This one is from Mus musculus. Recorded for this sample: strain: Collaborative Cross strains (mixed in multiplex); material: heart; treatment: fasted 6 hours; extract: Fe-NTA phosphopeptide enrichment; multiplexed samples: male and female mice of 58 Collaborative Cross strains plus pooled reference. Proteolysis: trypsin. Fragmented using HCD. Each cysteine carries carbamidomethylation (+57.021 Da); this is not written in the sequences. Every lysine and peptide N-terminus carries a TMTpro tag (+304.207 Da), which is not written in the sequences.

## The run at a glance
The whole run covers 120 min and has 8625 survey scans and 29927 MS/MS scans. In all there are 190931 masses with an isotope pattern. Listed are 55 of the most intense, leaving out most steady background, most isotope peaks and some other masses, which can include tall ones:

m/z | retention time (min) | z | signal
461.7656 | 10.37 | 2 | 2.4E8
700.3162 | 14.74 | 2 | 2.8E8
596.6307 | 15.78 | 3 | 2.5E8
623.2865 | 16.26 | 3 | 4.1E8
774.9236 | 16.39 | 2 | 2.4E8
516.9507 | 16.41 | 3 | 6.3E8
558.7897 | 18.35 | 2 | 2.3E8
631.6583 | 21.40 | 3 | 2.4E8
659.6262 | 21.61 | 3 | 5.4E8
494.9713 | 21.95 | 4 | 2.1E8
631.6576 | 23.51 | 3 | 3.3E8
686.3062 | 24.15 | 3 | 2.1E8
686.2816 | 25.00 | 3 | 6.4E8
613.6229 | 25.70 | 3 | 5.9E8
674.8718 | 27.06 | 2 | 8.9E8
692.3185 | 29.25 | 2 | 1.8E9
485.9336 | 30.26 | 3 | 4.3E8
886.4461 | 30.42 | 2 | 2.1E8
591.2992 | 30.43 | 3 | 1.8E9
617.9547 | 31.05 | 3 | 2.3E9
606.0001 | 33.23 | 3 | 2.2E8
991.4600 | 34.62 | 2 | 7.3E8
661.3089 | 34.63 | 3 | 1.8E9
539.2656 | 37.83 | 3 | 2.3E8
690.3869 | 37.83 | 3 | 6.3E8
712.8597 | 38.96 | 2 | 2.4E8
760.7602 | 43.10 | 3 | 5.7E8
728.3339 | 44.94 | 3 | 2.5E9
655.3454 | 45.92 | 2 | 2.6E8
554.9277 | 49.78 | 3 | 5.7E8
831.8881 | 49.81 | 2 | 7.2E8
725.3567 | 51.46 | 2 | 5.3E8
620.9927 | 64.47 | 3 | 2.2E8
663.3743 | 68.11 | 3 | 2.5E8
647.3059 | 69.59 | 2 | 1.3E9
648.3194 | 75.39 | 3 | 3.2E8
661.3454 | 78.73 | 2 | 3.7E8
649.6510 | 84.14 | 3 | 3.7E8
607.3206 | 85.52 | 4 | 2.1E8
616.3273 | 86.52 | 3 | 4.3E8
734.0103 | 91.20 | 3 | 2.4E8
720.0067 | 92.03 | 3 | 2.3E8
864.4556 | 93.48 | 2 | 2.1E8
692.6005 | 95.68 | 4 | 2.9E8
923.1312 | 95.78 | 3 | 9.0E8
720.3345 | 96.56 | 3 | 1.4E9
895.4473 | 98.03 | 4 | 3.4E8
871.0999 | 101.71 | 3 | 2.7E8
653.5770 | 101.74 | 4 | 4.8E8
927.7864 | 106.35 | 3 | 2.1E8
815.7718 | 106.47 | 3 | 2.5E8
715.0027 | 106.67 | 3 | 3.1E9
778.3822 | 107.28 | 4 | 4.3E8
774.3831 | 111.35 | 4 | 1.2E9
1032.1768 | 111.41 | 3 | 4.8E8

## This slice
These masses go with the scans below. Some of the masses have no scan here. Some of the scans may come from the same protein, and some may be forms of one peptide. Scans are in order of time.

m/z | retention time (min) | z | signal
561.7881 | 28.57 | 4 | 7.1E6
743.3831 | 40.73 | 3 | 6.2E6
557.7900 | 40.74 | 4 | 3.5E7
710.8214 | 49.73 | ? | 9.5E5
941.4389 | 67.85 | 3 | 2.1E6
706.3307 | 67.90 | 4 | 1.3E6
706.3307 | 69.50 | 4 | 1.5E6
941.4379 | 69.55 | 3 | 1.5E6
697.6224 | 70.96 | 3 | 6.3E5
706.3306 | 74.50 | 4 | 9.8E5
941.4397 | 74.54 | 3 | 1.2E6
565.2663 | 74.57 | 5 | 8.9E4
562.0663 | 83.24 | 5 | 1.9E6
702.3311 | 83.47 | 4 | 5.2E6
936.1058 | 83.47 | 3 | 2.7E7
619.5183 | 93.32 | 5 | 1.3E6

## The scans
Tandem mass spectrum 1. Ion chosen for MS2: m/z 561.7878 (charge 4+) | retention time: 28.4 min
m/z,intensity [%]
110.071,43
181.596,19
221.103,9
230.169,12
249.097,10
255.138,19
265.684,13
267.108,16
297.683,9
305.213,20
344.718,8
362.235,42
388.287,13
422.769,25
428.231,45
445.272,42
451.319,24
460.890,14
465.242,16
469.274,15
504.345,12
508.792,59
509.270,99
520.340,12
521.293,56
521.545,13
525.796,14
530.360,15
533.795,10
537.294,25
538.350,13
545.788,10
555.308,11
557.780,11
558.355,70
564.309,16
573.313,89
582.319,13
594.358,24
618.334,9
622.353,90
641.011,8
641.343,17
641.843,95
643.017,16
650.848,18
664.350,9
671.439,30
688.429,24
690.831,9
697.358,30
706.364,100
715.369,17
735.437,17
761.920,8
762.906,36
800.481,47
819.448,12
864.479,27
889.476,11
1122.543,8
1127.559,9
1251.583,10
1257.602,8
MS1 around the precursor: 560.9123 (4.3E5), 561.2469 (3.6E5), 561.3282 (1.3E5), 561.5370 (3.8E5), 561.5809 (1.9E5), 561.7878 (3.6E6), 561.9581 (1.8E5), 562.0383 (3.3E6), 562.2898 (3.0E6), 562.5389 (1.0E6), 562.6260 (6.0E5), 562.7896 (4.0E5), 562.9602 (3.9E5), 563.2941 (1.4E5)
Suggested sequence: GM[Oxidation]IIEHEGDRPAS[Phospho]K
Estimated probability: 99%
Peak assignments:
110.071: imm. H
249.097: int EH-H2O
267.108: int EH
305.213: intact tag
344.718: y(4)-H3PO4^2
362.235: b(1)
422.769: y(5)-H3PO4^2
445.272: b(2)-CH4SO
451.319: y(1)
460.890: y(9)^3
508.792: y(7)-H3PO4^2
509.270: b(2)
520.340: y(2)-H3PO4
537.294: parent-H3PO4^4
545.788: parent-CH4SO^4
557.780: y(7)^2
558.355: b(3)-CH4SO
573.313: y(8)-H3PO4^2
594.358: a(3)
622.353: b(3)
641.843: y(9)-H3PO4^2
671.439: b(4)-CH4SO
688.429: y(4)-H3PO4
690.831: y(9)^2
706.364: y(10)-H3PO4^2
735.437: b(4)
762.906: y(11)-H3PO4^2
800.481: b(5)-CH4SO
819.448: y(12)-H3PO4^2
864.479: b(5)

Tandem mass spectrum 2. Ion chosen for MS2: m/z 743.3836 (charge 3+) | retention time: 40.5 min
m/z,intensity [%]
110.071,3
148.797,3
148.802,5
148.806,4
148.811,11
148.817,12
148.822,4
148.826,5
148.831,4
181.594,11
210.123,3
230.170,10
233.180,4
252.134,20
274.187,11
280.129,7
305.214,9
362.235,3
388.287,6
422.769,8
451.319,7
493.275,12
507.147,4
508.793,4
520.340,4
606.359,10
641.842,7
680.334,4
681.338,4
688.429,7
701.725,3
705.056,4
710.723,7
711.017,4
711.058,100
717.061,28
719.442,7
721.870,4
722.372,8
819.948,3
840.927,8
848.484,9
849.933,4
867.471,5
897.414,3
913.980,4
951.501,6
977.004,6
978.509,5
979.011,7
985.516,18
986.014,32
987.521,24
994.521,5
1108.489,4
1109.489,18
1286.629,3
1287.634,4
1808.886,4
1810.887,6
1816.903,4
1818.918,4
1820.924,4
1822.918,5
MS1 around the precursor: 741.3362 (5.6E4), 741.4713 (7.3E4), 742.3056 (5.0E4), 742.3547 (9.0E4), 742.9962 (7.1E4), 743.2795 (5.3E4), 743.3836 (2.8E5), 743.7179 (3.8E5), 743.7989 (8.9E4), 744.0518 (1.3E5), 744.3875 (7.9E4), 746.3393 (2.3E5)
Against scan 1, the neutral mass is about 15.99 Da lighter. The peaks in common include scan 1's b(1) and y(1). Moved by the same mass: scan 1's b(2) to 493.275, b(3) to 606.359, b(4) to 719.442, b(5) to 848.484.
Suggested sequence: GMIIEHEGDRPAS[Phospho]K
Estimated probability: 99%
Peak assignments:
110.071: imm. H
305.214: intact tag
362.235: b(1)
422.769: y(5)-H3PO4^2
451.319: y(1)
493.275: b(2)
508.793: y(7)-H3PO4^2
520.340: y(2)-H3PO4
606.359: b(3)
641.842: y(9)-H3PO4^2
688.429: y(4)-H3PO4
710.723: parent-H3PO4^3
719.442: b(4)
721.870: b(10)^2
848.484: b(5)
1286.629: b(9)
1287.634: b(9) iso1

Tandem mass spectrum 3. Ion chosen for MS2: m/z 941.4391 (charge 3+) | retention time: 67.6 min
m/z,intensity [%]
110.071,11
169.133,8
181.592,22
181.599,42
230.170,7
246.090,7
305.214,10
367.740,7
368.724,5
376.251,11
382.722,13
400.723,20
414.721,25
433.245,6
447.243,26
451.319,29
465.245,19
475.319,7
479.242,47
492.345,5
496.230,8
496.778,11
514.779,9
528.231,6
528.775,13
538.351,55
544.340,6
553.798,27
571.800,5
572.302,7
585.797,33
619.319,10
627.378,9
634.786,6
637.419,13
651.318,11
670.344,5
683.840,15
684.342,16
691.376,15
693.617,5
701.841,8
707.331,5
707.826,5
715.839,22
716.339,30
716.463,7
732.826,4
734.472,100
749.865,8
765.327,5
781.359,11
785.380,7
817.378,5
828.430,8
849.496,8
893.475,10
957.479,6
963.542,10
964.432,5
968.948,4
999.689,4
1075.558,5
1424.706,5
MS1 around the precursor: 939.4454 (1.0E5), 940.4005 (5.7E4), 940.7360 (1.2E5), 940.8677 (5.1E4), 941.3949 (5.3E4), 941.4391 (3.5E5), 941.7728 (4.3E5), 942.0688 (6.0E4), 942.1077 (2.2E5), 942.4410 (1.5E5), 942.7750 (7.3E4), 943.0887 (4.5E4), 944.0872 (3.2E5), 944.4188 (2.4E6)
Suggested sequence: AVS[Phospho]M[Oxidation]HEVNMEMAENDPVSK
Estimated probability: 99%
Peak assignments:
110.071: imm. H
246.090: int NM
305.214: intact tag
367.740: y(4)^2
376.251: b(1)
414.721: b(5)-H3PO4^2
451.319: y(1)
475.319: b(2)
479.242: b(6)-H3PO4^2
528.231: b(6)^2
528.775: b(7)-H3PO4^2
538.351: y(2)
544.340: b(3)-H3PO4
585.797: b(8)-H3PO4^2
634.786: b(8)^2
637.419: y(3)
651.318: b(9)-H3PO4^2
691.376: b(4)-H3PO4
715.839: b(10)-H3PO4^2
716.339: b(10)-H3PO4^2 iso1
716.463: y(4)-H2O
734.472: y(4)
781.359: b(11)-H3PO4^2
828.430: b(5)-H3PO4
849.496: y(5)
957.479: b(6)-H3PO4
963.542: y(6)
1075.558: y(7)-NH3

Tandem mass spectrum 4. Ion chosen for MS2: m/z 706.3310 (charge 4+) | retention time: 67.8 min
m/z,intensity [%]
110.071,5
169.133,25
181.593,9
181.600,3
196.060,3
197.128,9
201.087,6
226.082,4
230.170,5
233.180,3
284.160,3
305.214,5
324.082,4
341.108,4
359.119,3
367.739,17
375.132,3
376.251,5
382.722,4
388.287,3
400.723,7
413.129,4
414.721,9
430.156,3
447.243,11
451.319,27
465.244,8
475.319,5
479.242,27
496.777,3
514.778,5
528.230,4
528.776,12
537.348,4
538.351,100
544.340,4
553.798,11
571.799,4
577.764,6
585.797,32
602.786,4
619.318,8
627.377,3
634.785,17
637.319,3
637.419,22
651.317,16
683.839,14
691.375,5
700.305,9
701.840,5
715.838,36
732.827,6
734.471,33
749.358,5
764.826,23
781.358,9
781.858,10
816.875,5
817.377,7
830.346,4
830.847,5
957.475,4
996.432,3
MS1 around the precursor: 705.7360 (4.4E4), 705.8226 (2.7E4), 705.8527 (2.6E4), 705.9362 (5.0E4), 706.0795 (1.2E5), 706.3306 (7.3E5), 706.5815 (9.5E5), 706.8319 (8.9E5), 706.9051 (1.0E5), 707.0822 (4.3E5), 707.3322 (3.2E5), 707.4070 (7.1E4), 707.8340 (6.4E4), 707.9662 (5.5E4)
The same neutral mass as scan 3, in a different charge state and at about the same time. Recurring here: scan 3's b(2), b(6)^2, b(8)^2, y(1), y(2), y(3), y(4) and y(4)^2.
Suggested sequence: AVS[Phospho]M[Oxidation]HEVNMEMAENDPVSK
Estimated probability: 99%
Peak assignments:
110.071: imm. H
169.133: int PV-CO
197.128: int PV
201.087: int AE
284.160: int PVS
305.214: intact tag
341.108: int END-H2O
359.119: int END
367.739: y(4)^2
375.132: int NME
376.251: b(1)
414.721: b(5)-H3PO4^2
430.156: int AEND
451.319: y(1)
475.319: b(2)
479.242: b(6)-H3PO4^2
528.230: b(6)^2
528.776: b(7)-H3PO4^2
538.351: y(2)
544.340: b(3)-H3PO4
577.764: b(7)^2
585.797: b(8)-H3PO4^2
634.785: b(8)^2
637.419: y(3)
651.317: b(9)-H3PO4^2
691.375: b(4)-H3PO4
700.305: b(9)^2
715.838: b(10)-H3PO4^2
734.471: y(4)
764.826: b(10)^2
781.358: b(11)-H3PO4^2
781.858: b(11)-H3PO4^2 iso1
816.875: b(12)-H3PO4^2
817.377: b(12)-H3PO4^2 iso1
830.346: b(11)^2
830.847: b(11)^2 iso1
957.475: b(6)-H3PO4

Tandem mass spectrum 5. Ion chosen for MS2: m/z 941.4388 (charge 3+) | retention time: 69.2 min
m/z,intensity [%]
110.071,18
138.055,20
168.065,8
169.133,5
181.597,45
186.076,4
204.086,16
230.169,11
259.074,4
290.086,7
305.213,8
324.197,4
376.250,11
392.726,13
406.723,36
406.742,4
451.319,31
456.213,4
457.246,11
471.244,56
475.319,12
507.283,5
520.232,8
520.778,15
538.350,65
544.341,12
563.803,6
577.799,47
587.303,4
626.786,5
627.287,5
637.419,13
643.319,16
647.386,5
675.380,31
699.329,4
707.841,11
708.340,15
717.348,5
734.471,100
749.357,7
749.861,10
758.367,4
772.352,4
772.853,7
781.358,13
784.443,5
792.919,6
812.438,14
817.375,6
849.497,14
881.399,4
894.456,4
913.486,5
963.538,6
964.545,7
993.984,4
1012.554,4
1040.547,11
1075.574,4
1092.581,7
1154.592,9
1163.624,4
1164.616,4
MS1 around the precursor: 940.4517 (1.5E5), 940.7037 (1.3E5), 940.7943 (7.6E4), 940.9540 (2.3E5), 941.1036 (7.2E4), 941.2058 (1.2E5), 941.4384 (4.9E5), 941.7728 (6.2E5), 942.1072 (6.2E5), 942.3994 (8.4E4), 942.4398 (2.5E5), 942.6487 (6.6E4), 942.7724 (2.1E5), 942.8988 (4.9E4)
Same neutral mass as scan 4, in a different charge state. A modification may sit on another residue here, which would move the fragments between the two sites. Recurring here: that scan's b(1), b(2), y(1), y(2), y(3) and y(4).
Suggested sequence: AVS[Phospho]MHEVNMEM[Oxidation]AENDPVSK
Estimated probability: 99%
Peak assignments:
110.071: imm. H
305.213: intact tag
376.250: b(1)
406.723: b(5)-H3PO4^2
451.319: y(1)
471.244: b(6)-H3PO4^2
475.319: b(2)
520.232: b(6)^2
520.778: b(7)-H3PO4^2
538.350: y(2)
544.341: b(3)-H3PO4
577.799: b(8)-H3PO4^2
626.786: b(8)^2
627.287: b(8)^2 iso1
637.419: y(3)
643.319: b(9)-H3PO4^2
675.380: b(4)-H3PO4
707.841: b(10)-H3PO4^2
708.340: b(10)-H3PO4^2 iso1
734.471: y(4)
781.358: b(11)-H3PO4^2
812.438: b(5)-H3PO4
849.497: y(5)
881.399: b(13)-H3PO4^2
963.538: y(6)
964.545: y(6) iso1
1040.547: b(7)-H3PO4
1092.581: y(7)
1154.592: b(8)-H3PO4
1163.624: y(8)

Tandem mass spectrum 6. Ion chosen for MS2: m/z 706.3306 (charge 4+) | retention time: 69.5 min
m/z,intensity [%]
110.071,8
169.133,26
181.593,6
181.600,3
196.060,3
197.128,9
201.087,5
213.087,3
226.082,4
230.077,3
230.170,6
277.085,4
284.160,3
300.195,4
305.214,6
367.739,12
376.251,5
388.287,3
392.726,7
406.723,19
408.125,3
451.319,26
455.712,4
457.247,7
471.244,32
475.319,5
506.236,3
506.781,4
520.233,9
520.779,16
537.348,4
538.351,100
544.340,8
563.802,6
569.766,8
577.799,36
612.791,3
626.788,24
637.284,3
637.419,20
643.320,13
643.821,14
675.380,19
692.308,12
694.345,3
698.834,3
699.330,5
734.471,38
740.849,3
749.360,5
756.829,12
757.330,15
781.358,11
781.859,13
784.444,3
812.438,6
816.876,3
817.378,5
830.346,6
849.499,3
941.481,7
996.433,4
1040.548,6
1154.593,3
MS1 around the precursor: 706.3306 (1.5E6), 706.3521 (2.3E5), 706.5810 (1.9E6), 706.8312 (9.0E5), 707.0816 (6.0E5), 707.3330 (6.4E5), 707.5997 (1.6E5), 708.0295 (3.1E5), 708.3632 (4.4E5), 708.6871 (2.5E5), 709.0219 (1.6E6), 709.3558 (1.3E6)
Same neutral mass as scan 5, in a different charge state and at about the same time. The peaks in common include scan 5's b(2), b(6)^2, b(8)^2, y(1), y(2), y(3), y(4) and y(5).
Suggested sequence: AVS[Phospho]MHEVNMEM[Oxidation]AENDPVSK
Estimated probability: 99%
Peak assignments:
110.071: imm. H
169.133: int PV-CO
197.128: int PV
201.087: int AE
213.087: int DP
230.077: int ND
277.085: int EM[Oxidation]
284.160: int PVS
305.214: intact tag
367.739: y(4)^2
376.251: b(1)
406.723: b(5)-H3PO4^2
408.125: int MEM[Oxidation]
451.319: y(1)
455.712: b(5)^2
471.244: b(6)-H3PO4^2
475.319: b(2)
520.233: b(6)^2
520.779: b(7)-H3PO4^2
538.351: y(2)
544.340: b(3)-H3PO4
569.766: b(7)^2
577.799: b(8)-H3PO4^2
626.788: b(8)^2
637.419: y(3)
643.320: b(9)-H3PO4^2
643.821: b(9)-H3PO4^2 iso1
675.380: b(4)-H3PO4
692.308: b(9)^2
734.471: y(4)
756.829: b(10)^2
757.330: b(10)^2 iso1
781.358: b(11)-H3PO4^2
781.859: b(11)-H3PO4^2 iso1
812.438: b(5)-H3PO4
816.876: b(12)-H3PO4^2
817.378: b(12)-H3PO4^2 iso1
830.346: b(11)^2
849.499: y(5)
941.481: b(6)-H3PO4
1040.548: b(7)-H3PO4
1154.593: b(8)-H3PO4

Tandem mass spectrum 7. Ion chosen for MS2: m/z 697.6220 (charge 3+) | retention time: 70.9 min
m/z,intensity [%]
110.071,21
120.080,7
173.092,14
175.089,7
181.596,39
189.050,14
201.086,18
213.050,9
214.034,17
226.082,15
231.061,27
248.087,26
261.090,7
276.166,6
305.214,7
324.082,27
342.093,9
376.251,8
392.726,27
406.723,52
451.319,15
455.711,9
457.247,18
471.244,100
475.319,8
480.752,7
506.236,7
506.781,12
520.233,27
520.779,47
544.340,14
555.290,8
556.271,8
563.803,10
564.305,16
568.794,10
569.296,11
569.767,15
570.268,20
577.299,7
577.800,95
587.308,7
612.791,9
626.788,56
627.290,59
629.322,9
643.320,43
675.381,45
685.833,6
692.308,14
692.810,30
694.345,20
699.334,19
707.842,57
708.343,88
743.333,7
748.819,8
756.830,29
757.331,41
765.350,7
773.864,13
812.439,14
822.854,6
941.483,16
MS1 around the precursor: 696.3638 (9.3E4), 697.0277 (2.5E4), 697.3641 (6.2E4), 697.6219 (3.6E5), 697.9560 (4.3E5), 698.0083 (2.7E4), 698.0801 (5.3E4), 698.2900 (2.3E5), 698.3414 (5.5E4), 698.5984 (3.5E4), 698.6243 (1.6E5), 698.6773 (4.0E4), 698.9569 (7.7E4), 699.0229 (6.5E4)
Against scan 6, the neutral mass is about 731.45 Da lighter. Shared peaks include that scan's b(1), b(2), b(5)^2, b(6)^2, b(7)^2, b(8)^2, b(9)^2 and b(10)^2.
Suggested sequence: AVS[Phospho]MHEVNMEMAEND
Estimated probability: 99%
Peak assignments:
110.071: imm. H
173.092: int AE-CO
201.086: int AE
231.061: y(2)-NH3
248.087: y(2)
261.090: int ME
305.214: intact tag
376.251: b(1)
406.723: b(5)-H3PO4^2
455.711: b(5)^2
471.244: b(6)-H3PO4^2
475.319: b(2)
520.233: b(6)^2
520.779: b(7)-H3PO4^2
544.340: b(3)-H3PO4
569.767: b(7)^2
570.268: b(7)^2 iso1
577.800: b(8)-H3PO4^2
626.788: b(8)^2
627.290: b(8)^2 iso1
643.320: b(9)-H3PO4^2
675.381: b(4)-H3PO4
692.308: b(9)^2
707.842: b(10)-H3PO4^2
708.343: b(10)-H3PO4^2 iso1
756.830: b(10)^2
757.331: b(10)^2 iso1
812.439: b(5)-H3PO4
941.483: b(6)-H3PO4

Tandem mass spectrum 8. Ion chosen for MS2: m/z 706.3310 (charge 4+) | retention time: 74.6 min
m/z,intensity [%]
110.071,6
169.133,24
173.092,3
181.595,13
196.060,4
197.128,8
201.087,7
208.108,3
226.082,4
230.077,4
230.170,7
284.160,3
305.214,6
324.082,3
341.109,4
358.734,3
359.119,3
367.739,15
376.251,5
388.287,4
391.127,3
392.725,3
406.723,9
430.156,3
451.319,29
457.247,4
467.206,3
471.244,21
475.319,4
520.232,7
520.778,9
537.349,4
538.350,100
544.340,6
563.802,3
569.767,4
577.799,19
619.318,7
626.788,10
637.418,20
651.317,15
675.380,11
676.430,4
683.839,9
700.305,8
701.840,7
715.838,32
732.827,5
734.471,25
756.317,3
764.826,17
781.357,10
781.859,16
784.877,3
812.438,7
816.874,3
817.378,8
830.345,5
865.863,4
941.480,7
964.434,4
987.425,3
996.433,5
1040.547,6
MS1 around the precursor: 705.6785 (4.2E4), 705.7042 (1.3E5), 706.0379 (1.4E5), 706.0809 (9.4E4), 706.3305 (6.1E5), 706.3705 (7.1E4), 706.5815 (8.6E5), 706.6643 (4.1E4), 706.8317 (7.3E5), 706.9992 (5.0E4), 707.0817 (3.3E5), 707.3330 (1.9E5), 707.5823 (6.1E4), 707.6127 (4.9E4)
Same precursor as scan 4, but 7 min later. A modification may sit on another residue here, which would move the fragments between the two sites. Recurring here: scan 4's b(9)^2, b(10)^2, b(11)^2, y(1), y(2), y(3), y(4) and y(4)^2.
Suggested sequence: AVS[Phospho]MHEVNM[Oxidation]EMAENDPVSK
Estimated probability: 99%
Peak assignments:
110.071: imm. H
169.133: int PV-CO
173.092: int AE-CO
197.128: int PV
201.087: int AE
230.077: int ND
284.160: int PVS
305.214: intact tag
341.109: int END-H2O
358.734: y(4)-H2O^2
359.119: int END
367.739: y(4)^2
376.251: b(1)
391.127: int NM[Oxidation]E
406.723: b(5)-H3PO4^2
430.156: int AEND
451.319: y(1)
471.244: b(6)-H3PO4^2
475.319: b(2)
520.232: b(6)^2
520.778: b(7)-H3PO4^2
538.350: y(2)
544.340: b(3)-H3PO4
569.767: b(7)^2
577.799: b(8)-H3PO4^2
626.788: b(8)^2
637.418: y(3)
651.317: b(9)-H3PO4^2
675.380: b(4)-H3PO4
700.305: b(9)^2
715.838: b(10)-H3PO4^2
734.471: y(4)
756.317: b(10)-NH3^2
764.826: b(10)^2
781.357: b(11)-H3PO4^2
781.859: b(11)-H3PO4^2 iso1
812.438: b(5)-H3PO4
816.874: b(12)-H3PO4^2
830.345: b(11)^2
865.863: b(12)^2
941.480: b(6)-H3PO4
1040.547: b(7)-H3PO4

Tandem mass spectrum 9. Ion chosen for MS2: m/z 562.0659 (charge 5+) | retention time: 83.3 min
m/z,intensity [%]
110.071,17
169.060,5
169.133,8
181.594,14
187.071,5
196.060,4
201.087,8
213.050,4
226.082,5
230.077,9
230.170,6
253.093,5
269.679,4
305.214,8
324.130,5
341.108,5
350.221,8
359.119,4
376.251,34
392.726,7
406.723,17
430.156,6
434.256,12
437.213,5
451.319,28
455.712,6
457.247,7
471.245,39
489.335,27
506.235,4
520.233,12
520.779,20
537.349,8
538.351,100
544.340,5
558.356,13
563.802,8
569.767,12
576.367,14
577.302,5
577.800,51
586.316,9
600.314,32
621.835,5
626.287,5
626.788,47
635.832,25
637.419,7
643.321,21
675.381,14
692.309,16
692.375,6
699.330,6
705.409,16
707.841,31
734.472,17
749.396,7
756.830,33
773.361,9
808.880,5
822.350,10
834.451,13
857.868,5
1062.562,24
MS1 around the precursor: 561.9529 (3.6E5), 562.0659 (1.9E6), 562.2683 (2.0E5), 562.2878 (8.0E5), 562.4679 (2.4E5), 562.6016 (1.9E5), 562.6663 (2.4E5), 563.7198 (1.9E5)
Against scan 6, the neutral mass is about 16.00 Da lighter. Recurring here: scan 6's b(7)^2, b(8)^2, b(9)^2, b(10)^2, y(1), y(2), y(3) and y(4). Moved by the same mass, divided by the ion's charge: scan 6's b(11)^2 to 822.350.
Suggested sequence: AVS[Phospho]MHEVNMEMAENDPVSK
Estimated probability: 99%
Peak assignments:
110.071: imm. H
201.087: int AE
230.077: int ND
269.679: y(2)^2
305.214: intact tag
341.108: int END-H2O
359.119: int END
376.251: b(1)
406.723: b(5)-H3PO4^2
430.156: int AEND
451.319: y(1)
455.712: b(5)^2
471.245: b(6)-H3PO4^2
520.233: b(6)^2
520.779: b(7)-H3PO4^2
538.351: y(2)
544.340: b(3)-H3PO4
569.767: b(7)^2
577.800: b(8)-H3PO4^2
626.788: b(8)^2
637.419: y(3)
643.321: b(9)-H3PO4^2
675.381: b(4)-H3PO4
692.309: b(9)^2
707.841: b(10)-H3PO4^2
734.472: y(4)
756.830: b(10)^2
773.361: b(4)
808.880: b(12)-H3PO4^2
822.350: b(11)^2
857.868: b(12)^2

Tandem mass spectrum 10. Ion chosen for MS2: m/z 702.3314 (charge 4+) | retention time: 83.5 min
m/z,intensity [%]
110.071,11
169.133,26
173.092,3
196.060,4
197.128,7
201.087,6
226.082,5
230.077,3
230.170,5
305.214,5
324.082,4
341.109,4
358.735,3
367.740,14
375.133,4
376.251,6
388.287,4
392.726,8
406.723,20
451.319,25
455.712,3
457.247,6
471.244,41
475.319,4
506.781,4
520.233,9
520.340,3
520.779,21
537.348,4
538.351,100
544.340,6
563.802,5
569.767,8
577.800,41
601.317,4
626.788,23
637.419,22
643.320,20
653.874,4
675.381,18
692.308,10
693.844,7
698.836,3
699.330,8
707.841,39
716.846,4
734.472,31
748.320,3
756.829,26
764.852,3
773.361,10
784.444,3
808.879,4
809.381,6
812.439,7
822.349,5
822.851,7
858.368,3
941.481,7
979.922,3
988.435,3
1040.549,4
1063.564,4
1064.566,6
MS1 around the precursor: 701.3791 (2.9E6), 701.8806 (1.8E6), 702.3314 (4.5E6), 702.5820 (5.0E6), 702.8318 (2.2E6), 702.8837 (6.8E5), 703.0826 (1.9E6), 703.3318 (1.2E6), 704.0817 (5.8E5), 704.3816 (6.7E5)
The same neutral mass as scan 9, at another charge and at about the same time. Recurring here: that scan's b(8)^2, b(9)^2, b(10)^2, b(11)^2, y(1), y(2), y(3) and y(4).
Suggested sequence: AVS[Phospho]MHEVNMEMAENDPVSK
Estimated probability: 99%
Peak assignments:
110.071: imm. H
169.133: int PV-CO
173.092: int AE-CO
197.128: int PV
201.087: int AE
230.077: int ND
305.214: intact tag
358.735: y(4)-H2O^2
367.740: y(4)^2
375.133: int NME
376.251: b(1)
406.723: b(5)-H3PO4^2
451.319: y(1)
455.712: b(5)^2
471.244: b(6)-H3PO4^2
475.319: b(2)
520.233: b(6)^2
520.340: y(2)-H2O
520.779: b(7)-H3PO4^2
538.351: y(2)
544.340: b(3)-H3PO4
569.767: b(7)^2
577.800: b(8)-H3PO4^2
626.788: b(8)^2
637.419: y(3)
643.320: b(9)-H3PO4^2
675.381: b(4)-H3PO4
692.308: b(9)^2
707.841: b(10)-H3PO4^2
734.472: y(4)
748.320: b(10)-NH3^2
756.829: b(10)^2
773.361: b(4)
808.879: b(12)-H3PO4^2
809.381: b(12)-H3PO4^2 iso1
812.439: b(5)-H3PO4
822.349: b(11)^2
822.851: b(11)^2 iso1
941.481: b(6)-H3PO4
1040.549: b(7)-H3PO4

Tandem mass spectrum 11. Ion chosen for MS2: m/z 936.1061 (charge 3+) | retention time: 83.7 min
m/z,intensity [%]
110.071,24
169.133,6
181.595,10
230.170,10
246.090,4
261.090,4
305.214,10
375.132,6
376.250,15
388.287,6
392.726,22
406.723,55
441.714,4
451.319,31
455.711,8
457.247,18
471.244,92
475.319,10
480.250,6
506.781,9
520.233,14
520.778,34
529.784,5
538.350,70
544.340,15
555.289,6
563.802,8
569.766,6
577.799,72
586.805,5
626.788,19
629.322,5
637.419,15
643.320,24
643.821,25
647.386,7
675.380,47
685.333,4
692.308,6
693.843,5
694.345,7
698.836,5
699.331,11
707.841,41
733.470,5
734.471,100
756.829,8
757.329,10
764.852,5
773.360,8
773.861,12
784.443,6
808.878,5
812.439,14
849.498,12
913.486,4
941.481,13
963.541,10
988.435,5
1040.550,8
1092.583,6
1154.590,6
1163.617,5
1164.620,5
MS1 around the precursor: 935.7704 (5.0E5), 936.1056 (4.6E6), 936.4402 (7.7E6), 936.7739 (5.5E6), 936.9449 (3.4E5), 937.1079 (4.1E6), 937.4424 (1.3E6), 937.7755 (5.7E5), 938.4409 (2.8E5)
The same neutral mass as scan 10, in a different charge state and at about the same time. Shared peaks include that scan's b(7)^2, b(8)^2, b(9)^2, b(10)^2, y(1), y(2), y(3) and y(4).
Suggested sequence: AVS[Phospho]MHEVNMEMAENDPVSK
Estimated probability: 99%
Peak assignments:
110.071: imm. H
246.090: int NM
261.090: int ME
305.214: intact tag
375.132: int NME
376.250: b(1)
406.723: b(5)-H3PO4^2
451.319: y(1)
455.711: b(5)^2
471.244: b(6)-H3PO4^2
475.319: b(2)
520.233: b(6)^2
520.778: b(7)-H3PO4^2
538.350: y(2)
544.340: b(3)-H3PO4
569.766: b(7)^2
577.799: b(8)-H3PO4^2
626.788: b(8)^2
637.419: y(3)
643.320: b(9)-H3PO4^2
643.821: b(9)-H3PO4^2 iso1
675.380: b(4)-H3PO4
692.308: b(9)^2
707.841: b(10)-H3PO4^2
734.471: y(4)
756.829: b(10)^2
757.329: b(10)^2 iso1
773.360: b(4)
808.878: b(12)-H3PO4^2
812.439: b(5)-H3PO4
849.498: y(5)
941.481: b(6)-H3PO4
963.541: y(6)
1040.550: b(7)-H3PO4
1092.583: y(7)
1154.590: b(8)-H3PO4
1163.617: y(8)
1164.620: y(8) iso1

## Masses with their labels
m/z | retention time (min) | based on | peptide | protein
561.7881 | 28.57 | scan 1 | GM[Oxidation]IIEHEGDRPAS[Phospho]K | Slc8a1
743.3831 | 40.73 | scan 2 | GMIIEHEGDRPAS[Phospho]K | Slc8a1
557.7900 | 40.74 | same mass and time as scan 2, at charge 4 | GMIIEHEGDRPAS[Phospho]K | Slc8a1
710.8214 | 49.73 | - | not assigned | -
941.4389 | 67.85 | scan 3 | AVS[Phospho]M[Oxidation]HEVNMEMAENDPVSK | Slc8a1
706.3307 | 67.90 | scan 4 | AVS[Phospho]M[Oxidation]HEVNMEMAENDPVSK | Slc8a1
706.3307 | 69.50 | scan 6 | AVS[Phospho]MHEVNMEM[Oxidation]AENDPVSK | Slc8a1
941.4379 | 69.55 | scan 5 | AVS[Phospho]MHEVNMEM[Oxidation]AENDPVSK | Slc8a1
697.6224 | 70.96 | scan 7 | AVS[Phospho]MHEVNMEMAEND | Slc8a1
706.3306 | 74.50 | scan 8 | AVS[Phospho]MHEVNM[Oxidation]EMAENDPVSK | Slc8a1
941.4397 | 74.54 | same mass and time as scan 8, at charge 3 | AVS[Phospho]MHEVNM[Oxidation]EMAENDPVSK | Slc8a1
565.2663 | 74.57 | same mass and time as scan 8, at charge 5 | AVS[Phospho]MHEVNM[Oxidation]EMAENDPVSK | Slc8a1
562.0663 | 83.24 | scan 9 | AVS[Phospho]MHEVNMEMAENDPVSK | Slc8a1
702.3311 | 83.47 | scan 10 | AVS[Phospho]MHEVNMEMAENDPVSK | Slc8a1
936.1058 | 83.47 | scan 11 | AVS[Phospho]MHEVNMEMAENDPVSK | Slc8a1
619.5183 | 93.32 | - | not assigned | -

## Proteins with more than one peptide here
- Scans 1, 2, 3, 4, 5, 6, 7, 8, 9, 10 and 11: 3 peptides of Sodium/calcium exchanger 1 (Slc8a1, P70414). These scans cover residues 270-283 and 387-405 of its 970 residues.